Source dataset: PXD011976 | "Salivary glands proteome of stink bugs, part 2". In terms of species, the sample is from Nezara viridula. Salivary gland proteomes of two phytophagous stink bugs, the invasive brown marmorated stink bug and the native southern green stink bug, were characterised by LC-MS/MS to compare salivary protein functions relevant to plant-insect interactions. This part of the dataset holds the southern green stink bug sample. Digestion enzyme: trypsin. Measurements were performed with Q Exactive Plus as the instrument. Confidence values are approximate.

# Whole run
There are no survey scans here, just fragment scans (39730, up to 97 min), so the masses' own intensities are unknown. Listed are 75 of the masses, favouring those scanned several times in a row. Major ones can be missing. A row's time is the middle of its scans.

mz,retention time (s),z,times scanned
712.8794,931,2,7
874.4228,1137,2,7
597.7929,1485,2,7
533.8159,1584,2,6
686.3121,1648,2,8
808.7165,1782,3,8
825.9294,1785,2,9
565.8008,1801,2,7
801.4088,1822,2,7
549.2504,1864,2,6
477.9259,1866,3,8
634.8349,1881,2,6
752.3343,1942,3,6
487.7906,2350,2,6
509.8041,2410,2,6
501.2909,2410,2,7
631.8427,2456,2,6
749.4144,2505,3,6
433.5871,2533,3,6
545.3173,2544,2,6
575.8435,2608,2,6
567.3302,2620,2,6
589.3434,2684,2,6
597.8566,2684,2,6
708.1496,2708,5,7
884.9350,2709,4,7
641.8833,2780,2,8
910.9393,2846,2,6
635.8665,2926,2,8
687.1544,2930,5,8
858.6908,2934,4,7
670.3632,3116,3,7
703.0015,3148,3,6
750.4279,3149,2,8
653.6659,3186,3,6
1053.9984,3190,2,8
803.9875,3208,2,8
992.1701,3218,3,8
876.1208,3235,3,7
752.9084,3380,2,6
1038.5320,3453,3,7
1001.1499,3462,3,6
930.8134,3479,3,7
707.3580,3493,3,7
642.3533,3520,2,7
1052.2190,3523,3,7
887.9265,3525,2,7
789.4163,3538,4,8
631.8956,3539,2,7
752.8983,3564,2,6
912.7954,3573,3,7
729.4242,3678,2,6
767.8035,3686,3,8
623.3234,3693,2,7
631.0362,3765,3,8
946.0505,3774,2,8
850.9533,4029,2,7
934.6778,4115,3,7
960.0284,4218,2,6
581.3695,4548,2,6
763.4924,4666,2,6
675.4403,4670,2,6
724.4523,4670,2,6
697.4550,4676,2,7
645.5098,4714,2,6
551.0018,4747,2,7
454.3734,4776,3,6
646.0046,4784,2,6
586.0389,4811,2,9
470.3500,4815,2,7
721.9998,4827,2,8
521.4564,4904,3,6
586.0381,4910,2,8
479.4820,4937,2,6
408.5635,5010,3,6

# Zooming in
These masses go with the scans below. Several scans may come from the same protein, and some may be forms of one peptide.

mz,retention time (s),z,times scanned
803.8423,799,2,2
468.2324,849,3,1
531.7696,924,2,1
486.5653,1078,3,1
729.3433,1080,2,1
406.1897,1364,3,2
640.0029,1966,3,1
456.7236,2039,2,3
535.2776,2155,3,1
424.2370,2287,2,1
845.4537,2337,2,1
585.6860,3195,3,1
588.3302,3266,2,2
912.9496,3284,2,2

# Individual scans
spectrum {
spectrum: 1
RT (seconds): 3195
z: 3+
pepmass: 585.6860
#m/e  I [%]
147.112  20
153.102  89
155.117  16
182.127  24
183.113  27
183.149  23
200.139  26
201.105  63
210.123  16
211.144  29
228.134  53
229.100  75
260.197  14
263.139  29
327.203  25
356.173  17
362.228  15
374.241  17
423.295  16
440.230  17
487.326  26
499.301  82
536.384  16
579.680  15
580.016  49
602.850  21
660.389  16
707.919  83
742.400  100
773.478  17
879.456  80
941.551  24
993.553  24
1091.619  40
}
Suggested sequence: QVLPLIVLHGWPGAVR (confidence 0.90)
From: Epoxide hydrolase (NEZAVI_LOCUS6915, A0A9P0H7Q0)
Annotation: 499.301 y5 | 742.400 y7 | 879.456 y8 | 440.230 y8^2 | 1091.619 y10 | 602.850 y11^2 | 707.919 y13^2 | 228.134 b2 | 210.123 b2-H2O | 200.139 a2 | 579.680 parent-H2O^3 | 580.016 parent-NH3^3 | 183.149 LP-CO internal | 211.144 LP internal | 423.295 VLPL internal | 536.384 PLIVL internal

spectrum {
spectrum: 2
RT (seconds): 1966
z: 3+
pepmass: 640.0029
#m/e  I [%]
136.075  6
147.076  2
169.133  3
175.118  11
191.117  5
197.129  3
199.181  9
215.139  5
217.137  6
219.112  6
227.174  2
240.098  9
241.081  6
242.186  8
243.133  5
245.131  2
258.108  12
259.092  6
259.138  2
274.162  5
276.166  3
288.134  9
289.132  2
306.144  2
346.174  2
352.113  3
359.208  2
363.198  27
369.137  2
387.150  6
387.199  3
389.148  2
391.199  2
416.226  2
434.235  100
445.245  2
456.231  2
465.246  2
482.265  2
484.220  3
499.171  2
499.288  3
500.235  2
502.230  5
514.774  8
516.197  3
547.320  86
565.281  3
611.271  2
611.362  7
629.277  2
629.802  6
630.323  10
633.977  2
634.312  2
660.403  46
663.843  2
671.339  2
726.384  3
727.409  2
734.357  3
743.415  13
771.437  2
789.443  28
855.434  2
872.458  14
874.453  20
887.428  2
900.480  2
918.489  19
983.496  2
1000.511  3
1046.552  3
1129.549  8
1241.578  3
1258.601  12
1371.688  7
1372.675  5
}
Suggested sequence: LKEQMLEQEELIASTR (confidence 0.98)
From: Kinesin-like protein (NEZAVI_LOCUS14405, A0A9P0HRL8)
Annotation: 175.118 y1 | 276.166 y2 | 363.198 y3 | 434.235 y4 | 547.320 y5 | 274.162 y5^2 | 660.403 y6 | 789.443 y7 | 918.489 y8 | 1046.552 y9 | 242.186 b2 | 499.288 b4 | 630.323 b5 | 743.415 b6 | 872.458 b7 | 1000.511 b8 | 1129.549 b9 | 565.281 b9^2 | 1258.601 b10 | 629.802 b10^2 | 1371.688 b11 | 259.138 y2-NH3 | 346.174 y3-NH3 | 416.226 y4-H2O | 771.437 y7-H2O | 900.480 y8-H2O | 514.774 y9-H2O^2 | 482.265 b4-NH3 | 726.384 b6-NH3 | 855.434 b7-NH3 | 983.496 b8-NH3 | 1241.578 b10-NH3 | 199.181 LI-CO internal | 215.139 LE-CO internal | 217.137 ML-CO internal | 227.174 LI internal | 240.098 EQ-H2O internal | 241.081 EE-H2O internal | 243.133 LE internal | 245.131 ML internal | 258.108 EQ internal | 259.092 EE internal | 369.137 EQE-H2O internal | 387.150 EQE internal | 389.148 EQM internal | 500.235 LEQE internal | 502.230 EQML internal | 516.197 EQEE internal

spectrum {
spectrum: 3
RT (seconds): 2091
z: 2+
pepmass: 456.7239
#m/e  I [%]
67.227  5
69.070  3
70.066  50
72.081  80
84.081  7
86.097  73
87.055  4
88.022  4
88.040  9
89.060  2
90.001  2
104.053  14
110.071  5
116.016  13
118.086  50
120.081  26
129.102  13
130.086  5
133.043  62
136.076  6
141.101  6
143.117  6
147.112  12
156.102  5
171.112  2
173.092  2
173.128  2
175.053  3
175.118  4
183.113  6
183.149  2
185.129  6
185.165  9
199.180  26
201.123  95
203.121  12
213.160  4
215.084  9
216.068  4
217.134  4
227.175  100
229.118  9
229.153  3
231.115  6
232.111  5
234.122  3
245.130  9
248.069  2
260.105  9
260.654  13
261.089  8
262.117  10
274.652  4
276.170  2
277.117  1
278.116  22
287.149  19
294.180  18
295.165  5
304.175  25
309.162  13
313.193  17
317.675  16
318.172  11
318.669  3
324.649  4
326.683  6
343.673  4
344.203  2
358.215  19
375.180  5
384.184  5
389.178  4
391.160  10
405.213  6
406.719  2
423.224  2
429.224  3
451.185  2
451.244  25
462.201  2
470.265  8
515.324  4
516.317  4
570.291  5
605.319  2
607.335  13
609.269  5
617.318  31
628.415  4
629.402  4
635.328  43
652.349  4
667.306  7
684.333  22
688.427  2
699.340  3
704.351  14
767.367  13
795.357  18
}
Suggested sequence: FRFPSC(cam)V (confidence 0.98)
From: Enolase (NEZAVI_LOCUS12831, A0A9P0HMG5)
Annotation: 118.086 y1 | 278.116 y2 | 462.201 y4 | 609.269 y5 | 304.175 b2 | 451.244 b3 | 274.652 b4^2 | 635.328 b5 | 795.357 b6 | 260.105 y2-H2O | 287.149 b2-NH3 | 617.318 b5-H2O | 309.162 b5-H2O^2 | 389.178 b6-H2O^2 | 607.335 a5 | 767.367 a6 | 70.066 imm P | 72.081 imm V | 120.081 imm F | 133.043 imm C(cam)

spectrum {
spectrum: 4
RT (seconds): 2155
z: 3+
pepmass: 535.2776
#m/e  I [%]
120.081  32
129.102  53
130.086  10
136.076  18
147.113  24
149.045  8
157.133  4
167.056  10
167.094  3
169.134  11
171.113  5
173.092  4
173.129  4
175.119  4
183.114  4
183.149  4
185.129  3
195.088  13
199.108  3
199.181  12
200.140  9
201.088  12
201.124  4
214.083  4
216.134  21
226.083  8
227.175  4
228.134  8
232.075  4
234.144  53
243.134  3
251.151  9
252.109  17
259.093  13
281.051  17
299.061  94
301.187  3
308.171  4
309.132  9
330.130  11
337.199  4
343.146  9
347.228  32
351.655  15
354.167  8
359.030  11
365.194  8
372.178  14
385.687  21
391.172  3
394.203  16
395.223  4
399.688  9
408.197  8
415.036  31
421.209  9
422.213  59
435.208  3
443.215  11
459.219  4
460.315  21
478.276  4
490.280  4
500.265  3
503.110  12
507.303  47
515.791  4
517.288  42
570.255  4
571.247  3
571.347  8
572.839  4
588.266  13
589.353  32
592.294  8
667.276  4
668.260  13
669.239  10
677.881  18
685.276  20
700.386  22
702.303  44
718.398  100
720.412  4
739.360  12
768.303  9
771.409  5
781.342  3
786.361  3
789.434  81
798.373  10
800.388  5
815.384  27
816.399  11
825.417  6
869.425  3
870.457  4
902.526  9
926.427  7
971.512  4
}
Suggested sequence: SKENENLAEELLSK (confidence 0.99)
From: Kinesin-like protein (NEZAVI_LOCUS14405, A0A9P0HRL8)
Annotation: 147.113 y1 | 234.144 y2 | 347.228 y3 | 460.315 y4 | 589.353 y5 | 718.398 y6 | 789.434 y7 | 395.223 y7^2 | 902.526 y8 | 216.134 b2 | 173.092 b3^2 | 459.219 b4 | 588.266 b5 | 702.303 b6 | 351.655 b6^2 | 815.384 b7 | 408.197 b7^2 | 129.102 y1-H2O | 130.086 y1-NH3 | 571.347 y5-H2O | 700.386 y6-H2O | 500.265 y9-NH3^2 | 199.108 b2-NH3 | 570.255 b5-H2O | 685.276 b6-NH3 | 343.146 b6-NH3^2 | 798.373 b7-NH3 | 399.688 b7-NH3^2 | 435.208 b8-NH3^2 | 157.133 LA-CO internal | 173.129 LS-CO internal | 183.114 LS-H2O internal | 185.129 LA internal | 199.181 LL-CO internal | 200.140 NL-CO internal | 201.088 AE internal | 201.124 LS internal | 227.175 LL internal | 228.134 NL internal | 243.134 EL internal | 259.093 EE internal | 330.130 AEE internal | 354.167 EEL-H2O internal | 372.178 EEL internal | 443.215 LAEE internal

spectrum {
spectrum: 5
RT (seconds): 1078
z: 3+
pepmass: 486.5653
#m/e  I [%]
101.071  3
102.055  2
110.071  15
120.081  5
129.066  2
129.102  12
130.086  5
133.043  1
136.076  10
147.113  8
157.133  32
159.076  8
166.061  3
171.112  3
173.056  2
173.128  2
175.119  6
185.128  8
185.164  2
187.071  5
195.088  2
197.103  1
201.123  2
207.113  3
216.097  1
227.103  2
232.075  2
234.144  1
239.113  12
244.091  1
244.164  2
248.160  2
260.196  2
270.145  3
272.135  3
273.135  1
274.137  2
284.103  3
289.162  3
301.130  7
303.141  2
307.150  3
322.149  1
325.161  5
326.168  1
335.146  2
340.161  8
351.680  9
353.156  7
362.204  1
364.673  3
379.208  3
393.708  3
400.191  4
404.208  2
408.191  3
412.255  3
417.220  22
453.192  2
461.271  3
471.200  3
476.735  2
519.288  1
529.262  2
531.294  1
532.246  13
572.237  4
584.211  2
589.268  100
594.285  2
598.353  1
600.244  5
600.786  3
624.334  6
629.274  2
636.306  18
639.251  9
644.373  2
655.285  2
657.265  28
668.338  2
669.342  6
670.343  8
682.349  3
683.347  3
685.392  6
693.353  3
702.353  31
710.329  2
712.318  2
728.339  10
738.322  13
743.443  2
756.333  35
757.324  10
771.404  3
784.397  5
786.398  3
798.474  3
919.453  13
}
Suggested sequence: THTMEGVIGDQNR (confidence 0.99)
From: Kinesin-like protein (NEZAVI_LOCUS14405, A0A9P0HRL8)
Annotation: 175.119 y1 | 289.162 y2 | 417.220 y3 | 532.246 y4 | 589.268 y5 | 702.353 y6 | 351.680 y6^2 | 239.113 b2 | 340.161 b3 | 471.200 b4 | 600.244 b5 | 657.265 b6 | 756.333 b7 | 272.135 y2-NH3 | 400.191 y3-NH3 | 572.237 y5-NH3 | 784.397 y7-NH3 | 322.149 b3-H2O | 453.192 b4-H2O | 639.251 b6-H2O | 738.322 b7-H2O | 629.274 a6 | 728.339 a7 | 159.076 EG-CO internal | 171.112 IG internal | 173.056 GD internal | 187.071 EG internal | 216.097 DQ-CO internal | 244.091 DQ internal | 101.071 imm Q | 102.055 imm E | 110.071 imm H

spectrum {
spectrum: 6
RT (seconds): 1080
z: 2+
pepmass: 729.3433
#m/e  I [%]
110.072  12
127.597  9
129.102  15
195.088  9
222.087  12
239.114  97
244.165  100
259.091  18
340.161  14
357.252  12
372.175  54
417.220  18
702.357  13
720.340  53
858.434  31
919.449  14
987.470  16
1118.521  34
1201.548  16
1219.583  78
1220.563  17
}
The same neutral mass as scan 5, in a different charge state and at about the same time. The peaks in common include that scan's b2, b3, y3 and y6.
Suggested sequence: THTMEGVIGDQNR (confidence 0.99)
From: Kinesin-like protein (NEZAVI_LOCUS14405, A0A9P0HRL8)
Annotation: 417.220 y3 | 702.357 y6 | 858.434 y8 | 987.470 y9 | 1118.521 y10 | 1219.583 y11 | 239.114 b2 | 340.161 b3 | 1201.548 y11-H2O | 720.340 parent-H2O^2 | 110.072 imm H

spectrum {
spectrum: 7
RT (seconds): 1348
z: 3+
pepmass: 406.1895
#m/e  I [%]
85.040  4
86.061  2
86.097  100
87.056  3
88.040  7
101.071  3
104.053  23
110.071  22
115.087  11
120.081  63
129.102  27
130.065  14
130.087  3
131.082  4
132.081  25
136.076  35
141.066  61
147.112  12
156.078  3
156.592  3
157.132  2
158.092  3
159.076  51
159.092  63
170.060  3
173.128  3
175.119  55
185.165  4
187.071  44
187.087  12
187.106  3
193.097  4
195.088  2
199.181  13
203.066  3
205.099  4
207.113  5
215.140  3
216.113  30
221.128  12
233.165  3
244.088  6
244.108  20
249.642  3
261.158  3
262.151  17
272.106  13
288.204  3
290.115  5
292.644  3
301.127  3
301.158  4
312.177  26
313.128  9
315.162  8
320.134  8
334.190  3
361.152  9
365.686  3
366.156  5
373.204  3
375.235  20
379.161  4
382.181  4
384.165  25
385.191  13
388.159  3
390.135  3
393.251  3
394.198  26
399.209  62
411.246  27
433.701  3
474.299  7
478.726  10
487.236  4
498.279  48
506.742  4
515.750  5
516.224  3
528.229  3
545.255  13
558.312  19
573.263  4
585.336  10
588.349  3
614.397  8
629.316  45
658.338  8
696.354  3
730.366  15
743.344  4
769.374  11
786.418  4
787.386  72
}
Suggested sequence: AN(deam)GWGTMVSHR (confidence 0.99)
From: Enolase (NEZAVI_LOCUS12831, A0A9P0HMG5)
Annotation: 175.119 y1 | 312.177 y2 | 156.592 y2^2 | 399.209 y3 | 498.279 y4 | 249.642 y4^2 | 629.316 y5 | 315.162 y5^2 | 730.366 y6 | 365.686 y6^2 | 787.386 y7 | 394.198 y7^2 | 487.236 y8^2 | 515.750 y9^2 | 573.263 y10^2 | 187.071 b2 | 158.092 y1-NH3 | 382.181 y3-NH3 | 769.374 y7-H2O | 385.191 y7-H2O^2 | 478.726 y8-NH3^2 | 506.742 y9-H2O^2 | 159.076 a2 | 187.106 VS internal | 216.113 GW-CO internal | 244.108 GW internal | 272.106 GTM-H2O internal | 290.115 GTM internal | 301.127 GWG internal | 104.053 imm M | 110.071 imm H | 159.092 imm W

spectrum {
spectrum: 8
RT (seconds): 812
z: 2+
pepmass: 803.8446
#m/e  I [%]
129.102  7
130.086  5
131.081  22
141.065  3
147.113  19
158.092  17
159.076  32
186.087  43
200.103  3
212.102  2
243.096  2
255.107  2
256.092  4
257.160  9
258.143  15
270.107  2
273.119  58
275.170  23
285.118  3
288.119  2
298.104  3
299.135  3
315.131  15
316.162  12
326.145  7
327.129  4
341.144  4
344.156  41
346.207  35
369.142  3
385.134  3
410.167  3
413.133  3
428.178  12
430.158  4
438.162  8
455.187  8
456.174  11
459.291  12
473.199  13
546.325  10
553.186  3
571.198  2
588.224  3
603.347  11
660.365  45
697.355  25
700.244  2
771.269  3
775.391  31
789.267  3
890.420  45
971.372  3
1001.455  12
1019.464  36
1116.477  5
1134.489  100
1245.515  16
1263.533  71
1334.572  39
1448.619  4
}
Suggested sequence: SANAEDEDDGGSLAQK (confidence 0.99)
From: Kinesin-like protein (NEZAVI_LOCUS14405, A0A9P0HRL8)
Annotation: 147.113 y1 | 275.170 y2 | 346.207 y3 | 459.291 y4 | 546.325 y5 | 603.347 y6 | 660.365 y7 | 775.391 y8 | 890.420 y9 | 1019.464 y10 | 1134.489 y11 | 1263.533 y12 | 1334.572 y13 | 1448.619 y14 | 159.076 b2 | 273.119 b3 | 344.156 b4 | 473.199 b5 | 588.224 b6 | 129.102 y1-H2O | 130.086 y1-NH3 | 257.160 y2-H2O | 258.143 y2-NH3 | 1001.455 y10-H2O | 1116.477 y11-H2O | 1245.515 y12-H2O | 141.065 b2-H2O | 255.107 b3-H2O | 256.092 b3-NH3 | 326.145 b4-H2O | 327.129 b4-NH3 | 455.187 b5-H2O | 456.174 b5-NH3 | 571.198 b6-NH3 | 700.244 b7-NH3 | 131.081 a2 | 316.162 a4 | 158.092 AN-CO internal | 186.087 AN internal | 200.103 AQ internal | 315.131 NAE internal | 430.158 NAED internal

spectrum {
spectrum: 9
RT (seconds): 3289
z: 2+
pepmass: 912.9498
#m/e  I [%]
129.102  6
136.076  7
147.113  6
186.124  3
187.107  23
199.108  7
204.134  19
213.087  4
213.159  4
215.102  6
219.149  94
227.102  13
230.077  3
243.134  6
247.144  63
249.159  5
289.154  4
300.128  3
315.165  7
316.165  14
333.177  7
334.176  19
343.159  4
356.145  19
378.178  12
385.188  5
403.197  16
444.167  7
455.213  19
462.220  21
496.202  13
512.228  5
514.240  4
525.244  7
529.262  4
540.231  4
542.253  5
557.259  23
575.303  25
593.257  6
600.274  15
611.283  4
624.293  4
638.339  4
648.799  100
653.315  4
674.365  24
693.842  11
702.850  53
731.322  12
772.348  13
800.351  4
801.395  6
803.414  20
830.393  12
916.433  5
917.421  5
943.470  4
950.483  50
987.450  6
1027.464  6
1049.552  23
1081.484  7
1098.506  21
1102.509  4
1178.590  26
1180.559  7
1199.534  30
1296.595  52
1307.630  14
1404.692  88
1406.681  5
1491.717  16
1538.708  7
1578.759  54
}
Suggested sequence: FVSSPEEVFEVIEEGK (confidence 0.99)
From: Kinesin-like protein (NEZAVI_LOCUS14405, A0A9P0HRL8)
Annotation: 147.113 y1 | 204.134 y2 | 333.177 y3 | 462.220 y4 | 575.303 y5 | 674.365 y6 | 803.414 y7 | 950.483 y8 | 1049.552 y9 | 1178.590 y10 | 1307.630 y11 | 1404.692 y12 | 702.850 y12^2 | 1491.717 y13 | 1578.759 y14 | 247.144 b2 | 334.176 b3 | 129.102 y1-H2O | 186.124 y2-H2O | 187.107 y2-NH3 | 315.165 y3-H2O | 693.842 y12-H2O^2 | 316.165 b3-H2O | 403.197 b4-H2O | 219.149 a2 | 199.108 PE-CO internal | 213.159 VI internal | 227.102 PE internal | 243.134 IE internal | 356.145 PEE internal | 455.213 PEEV internal | 731.322 PEEVFE internal

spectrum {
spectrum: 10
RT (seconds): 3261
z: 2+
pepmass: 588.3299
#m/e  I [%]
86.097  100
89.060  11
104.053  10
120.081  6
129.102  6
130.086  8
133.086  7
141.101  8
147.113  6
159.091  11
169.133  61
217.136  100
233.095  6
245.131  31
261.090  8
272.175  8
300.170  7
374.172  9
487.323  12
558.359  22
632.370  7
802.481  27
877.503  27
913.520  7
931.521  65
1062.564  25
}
Suggested sequence: IMEMLANLLK (confidence 0.99)
From: Kinesin-like protein (NEZAVI_LOCUS14405, A0A9P0HRL8)
Annotation: 147.113 y1 | 487.323 y4 | 558.359 y5 | 802.481 y7 | 931.521 y8 | 1062.564 y9 | 245.131 b2 | 374.172 b3 | 129.102 y1-H2O | 130.086 y1-NH3 | 913.520 y8-H2O | 217.136 a2 | 233.095 ME-CO internal | 261.090 ME internal | 86.097 imm L/I | 104.053 imm M

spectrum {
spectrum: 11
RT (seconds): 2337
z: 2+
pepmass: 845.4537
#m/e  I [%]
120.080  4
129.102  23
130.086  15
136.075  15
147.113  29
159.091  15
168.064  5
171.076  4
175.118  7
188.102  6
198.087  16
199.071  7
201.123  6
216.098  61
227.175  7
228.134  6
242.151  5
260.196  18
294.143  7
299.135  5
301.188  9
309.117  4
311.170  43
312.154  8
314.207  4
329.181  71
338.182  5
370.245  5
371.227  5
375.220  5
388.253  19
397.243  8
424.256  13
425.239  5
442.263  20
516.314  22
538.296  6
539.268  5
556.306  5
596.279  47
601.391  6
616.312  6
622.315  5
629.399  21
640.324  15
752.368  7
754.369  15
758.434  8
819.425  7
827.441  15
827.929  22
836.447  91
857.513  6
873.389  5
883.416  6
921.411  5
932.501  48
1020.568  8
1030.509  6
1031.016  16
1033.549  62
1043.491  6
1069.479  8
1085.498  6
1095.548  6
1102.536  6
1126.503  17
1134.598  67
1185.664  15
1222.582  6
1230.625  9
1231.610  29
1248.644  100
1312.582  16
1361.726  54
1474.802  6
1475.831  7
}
Suggested sequence: QSLLNTTSSELQQLK (confidence 0.99)
From: Kinesin-like protein (NEZAVI_LOCUS14405, A0A9P0HRL8)
Annotation: 147.113 y1 | 260.196 y2 | 388.253 y3 | 516.314 y4 | 629.399 y5 | 758.434 y6 | 932.501 y8 | 1033.549 y9 | 1134.598 y10 | 1248.644 y11 | 1361.726 y12 | 1474.802 y13 | 216.098 b2 | 329.181 b3 | 442.263 b4 | 556.306 b5 | 129.102 y1-H2O | 130.086 y1-NH3 | 370.245 y3-H2O | 371.227 y3-NH3 | 1230.625 y11-H2O | 1231.610 y11-NH3 | 616.312 y11-NH3^2 | 198.087 b2-H2O | 199.071 b2-NH3 | 311.170 b3-H2O | 312.154 b3-NH3 | 424.256 b4-H2O | 425.239 b4-NH3 | 538.296 b5-H2O | 640.324 b6-NH3 | 1043.491 b10-H2O | 188.102 a2 | 301.188 a3 | 836.447 parent-H2O^2 | 201.123 SL internal | 227.175 LL internal | 228.134 LN internal | 242.151 LQ internal | 314.207 SLL internal

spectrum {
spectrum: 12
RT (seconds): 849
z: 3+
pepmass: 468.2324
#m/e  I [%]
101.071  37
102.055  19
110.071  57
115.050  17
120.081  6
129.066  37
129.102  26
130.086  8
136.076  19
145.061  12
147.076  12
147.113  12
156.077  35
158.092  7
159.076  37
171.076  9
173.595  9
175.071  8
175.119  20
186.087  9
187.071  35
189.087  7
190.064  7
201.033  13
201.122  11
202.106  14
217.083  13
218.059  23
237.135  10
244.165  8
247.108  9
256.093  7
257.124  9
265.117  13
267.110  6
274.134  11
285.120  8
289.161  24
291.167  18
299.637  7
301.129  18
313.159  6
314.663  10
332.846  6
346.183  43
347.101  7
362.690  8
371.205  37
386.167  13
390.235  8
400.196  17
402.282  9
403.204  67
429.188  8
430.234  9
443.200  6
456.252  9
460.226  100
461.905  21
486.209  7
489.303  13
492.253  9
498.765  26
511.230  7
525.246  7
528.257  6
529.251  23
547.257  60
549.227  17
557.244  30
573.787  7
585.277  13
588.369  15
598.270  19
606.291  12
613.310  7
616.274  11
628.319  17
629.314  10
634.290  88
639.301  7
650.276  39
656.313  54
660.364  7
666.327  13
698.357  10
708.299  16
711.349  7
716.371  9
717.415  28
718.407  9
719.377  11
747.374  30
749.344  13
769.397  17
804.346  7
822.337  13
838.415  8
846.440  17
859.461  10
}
Suggested sequence: AGQYHVISSGGGGGR (confidence 0.99)
From: Kinesin-like protein (NEZAVI_LOCUS14405, A0A9P0HRL8)
Annotation: 175.119 y1 | 289.161 y3 | 346.183 y4 | 173.595 y4^2 | 403.204 y5 | 202.106 y5^2 | 460.226 y6 | 547.257 y7 | 274.134 y7^2 | 634.290 y8 | 747.374 y9 | 846.440 y10 | 492.253 y11^2 | 573.787 y12^2 | 666.327 y14^2 | 129.066 b2 | 257.124 b3 | 557.244 b5 | 656.313 b6 | 769.397 b7 | 529.251 b11^2 | 158.092 y1-NH3 | 443.200 y6-NH3 | 616.274 y8-H2O | 838.415 b8-H2O | 101.071 a2 | 628.319 a6 | 115.050 GG internal | 145.061 SG internal | 147.076 SS-CO internal | 175.071 SS internal | 186.087 GQ internal | 201.122 IS internal | 237.135 HV internal | 301.129 YH internal | 400.196 YHV internal | 429.188 QYH internal | 486.209 GQYH internal | 528.257 QYHV internal | 110.071 imm H | 136.076 imm Y
Another precursor seems to contribute: GC(cam)EVVVSGK (2+, m/z 467.74): 147.113 y1 | 218.059 b2 | 291.167 y3 | 347.101 b3 | 390.235 y4 | 489.303 y5 | 588.369 y6 | 717.415 y7

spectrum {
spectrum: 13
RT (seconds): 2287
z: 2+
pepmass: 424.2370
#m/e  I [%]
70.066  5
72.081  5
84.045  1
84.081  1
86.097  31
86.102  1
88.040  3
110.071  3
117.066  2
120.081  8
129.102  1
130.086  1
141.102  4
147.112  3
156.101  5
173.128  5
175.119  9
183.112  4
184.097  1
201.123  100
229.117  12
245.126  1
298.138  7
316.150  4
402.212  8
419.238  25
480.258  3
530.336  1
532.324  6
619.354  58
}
Suggested sequence: DISLPFR (confidence 0.65)
Annotation: 175.119 y1 | 419.238 y3 | 532.324 y4 | 619.354 y5 | 229.117 b2 | 316.150 b3 | 402.212 y3-NH3 | 298.138 b3-H2O | 88.040 a1 | 201.123 a2 | 245.126 PF internal | 70.066 imm P | 86.097 imm L/I | 120.081 imm F

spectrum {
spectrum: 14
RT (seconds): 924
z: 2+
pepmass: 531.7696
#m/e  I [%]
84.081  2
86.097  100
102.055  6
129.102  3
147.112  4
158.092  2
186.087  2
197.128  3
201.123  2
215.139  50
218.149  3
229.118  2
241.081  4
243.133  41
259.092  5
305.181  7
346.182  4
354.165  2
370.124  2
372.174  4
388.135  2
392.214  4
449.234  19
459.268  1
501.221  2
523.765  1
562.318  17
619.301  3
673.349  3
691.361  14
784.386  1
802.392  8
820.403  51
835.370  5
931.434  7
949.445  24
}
Suggested sequence: IEEELGSSAK (confidence 0.99)
From: Enolase (NEZAVI_LOCUS12831, A0A9P0HMG5)
Annotation: 147.112 y1 | 218.149 y2 | 305.181 y3 | 392.214 y4 | 449.234 y5 | 562.318 y6 | 691.361 y7 | 346.182 y7^2 | 820.403 y8 | 949.445 y9 | 243.133 b2 | 372.174 b3 | 501.221 b4 | 129.102 y1-H2O | 201.123 y2-NH3 | 673.349 y7-H2O | 802.392 y8-H2O | 931.434 y9-H2O | 354.165 b3-H2O | 215.139 a2 | 241.081 EE-H2O internal | 259.092 EE internal | 370.124 EEE-H2O internal | 388.135 EEE internal | 84.081 imm K-NH3 | 86.097 imm L/I | 102.055 imm E

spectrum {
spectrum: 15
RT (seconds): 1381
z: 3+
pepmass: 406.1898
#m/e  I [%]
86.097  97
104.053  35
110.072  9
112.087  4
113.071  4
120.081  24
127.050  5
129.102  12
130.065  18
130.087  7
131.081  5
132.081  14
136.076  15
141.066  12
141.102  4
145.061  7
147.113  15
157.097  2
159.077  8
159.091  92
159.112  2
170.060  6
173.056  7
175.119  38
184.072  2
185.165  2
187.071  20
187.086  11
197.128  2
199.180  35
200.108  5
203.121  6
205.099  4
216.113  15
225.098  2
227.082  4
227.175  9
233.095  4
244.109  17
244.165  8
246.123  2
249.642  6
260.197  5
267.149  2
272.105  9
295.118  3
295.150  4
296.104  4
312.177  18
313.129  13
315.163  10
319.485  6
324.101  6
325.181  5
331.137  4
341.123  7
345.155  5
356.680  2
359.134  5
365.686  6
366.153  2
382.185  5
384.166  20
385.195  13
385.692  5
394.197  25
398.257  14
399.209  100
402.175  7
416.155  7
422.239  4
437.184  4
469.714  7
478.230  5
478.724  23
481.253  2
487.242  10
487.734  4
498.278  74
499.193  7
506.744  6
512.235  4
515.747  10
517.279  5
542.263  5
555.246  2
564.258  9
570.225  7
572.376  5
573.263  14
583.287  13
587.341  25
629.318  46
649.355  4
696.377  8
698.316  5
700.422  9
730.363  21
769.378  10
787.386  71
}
Same precursor as scan 7. The peaks in common include that scan's y5, y5^2, y6, y6^2, y7, y7^2, y9^2 and y10^2.
Suggested sequence: AN(deam)GWGTMVSHR (confidence 0.99)
From: Enolase (NEZAVI_LOCUS12831, A0A9P0HMG5)
Annotation: 175.119 y1 | 312.177 y2 | 399.209 y3 | 200.108 y3^2 | 498.278 y4 | 249.642 y4^2 | 629.318 y5 | 315.163 y5^2 | 730.363 y6 | 365.686 y6^2 | 787.386 y7 | 394.197 y7^2 | 515.747 y9^2 | 573.263 y10^2 | 187.071 b2 | 295.150 y2-NH3 | 382.185 y3-NH3 | 481.253 y4-NH3 | 356.680 y6-H2O^2 | 769.378 y7-H2O | 385.195 y7-H2O^2 | 478.230 y8-H2O^2 | 478.724 y8-NH3^2 | 506.744 y9-H2O^2 | 564.258 y10-H2O^2 | 570.225 b6-H2O | 159.077 a2 | 145.061 N(deam)G-CO internal | 173.056 N(deam)G internal | 205.099 TM-CO internal | 216.113 GW-CO internal | 225.098 SH internal | 233.095 TM internal | 244.109 GW internal | 345.155 WGT internal | 359.134 N(deam)GW internal | 402.175 GWGT internal | 416.155 N(deam)GWG internal | 104.053 imm M | 110.072 imm H | 112.087 imm R-NH3 | 159.091 imm W

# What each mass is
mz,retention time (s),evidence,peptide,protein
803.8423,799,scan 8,SANAEDEDDGGSLAQK,Kinesin-like protein (A0A9P0HRL8)
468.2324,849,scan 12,AGQYHVISSGGGGGR,Kinesin-like protein (A0A9P0HRL8)
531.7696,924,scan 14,IEEELGSSAK,Enolase (A0A9P0HMG5)
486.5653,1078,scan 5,THTMEGVIGDQNR,Kinesin-like protein (A0A9P0HRL8)
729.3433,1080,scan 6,THTMEGVIGDQNR,Kinesin-like protein (A0A9P0HRL8)
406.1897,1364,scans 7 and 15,AN(deam)GWGTMVSHR,Enolase (A0A9P0HMG5)
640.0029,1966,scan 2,LKEQMLEQEELIASTR,Kinesin-like protein (A0A9P0HRL8)
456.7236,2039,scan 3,FRFPSC(cam)V,Enolase (A0A9P0HMG5)
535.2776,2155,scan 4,SKENENLAEELLSK,Kinesin-like protein (A0A9P0HRL8)
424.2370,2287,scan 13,DISLPFR (uncertain),-
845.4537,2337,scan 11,QSLLNTTSSELQQLK,Kinesin-like protein (A0A9P0HRL8)
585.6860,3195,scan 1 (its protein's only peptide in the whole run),QVLPLIVLHGWPGAVR,Epoxide hydrolase (A0A9P0H7Q0) (rests on one peptide)
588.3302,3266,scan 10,IMEMLANLLK,Kinesin-like protein (A0A9P0HRL8)
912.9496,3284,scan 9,FVSSPEEVFEVIEEGK,Kinesin-like protein (A0A9P0HRL8)

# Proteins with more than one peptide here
- Scans 2, 4, 5, 6, 8, 9, 10, 11 and 12: 8 peptides of Kinesin-like protein (NEZAVI_LOCUS14405, A0A9P0HRL8). These scans cover residues 99-111, 179-194, 460-475, 524-552, 562-571, 829-844 and 941-955 of its 978 residues.
- Scans 3, 7, 14 and 15: 3 peptides of Enolase (NEZAVI_LOCUS12831, A0A9P0HMG5). These scans cover residues 380-390, 431-440 and 446-452 of its 452 residues.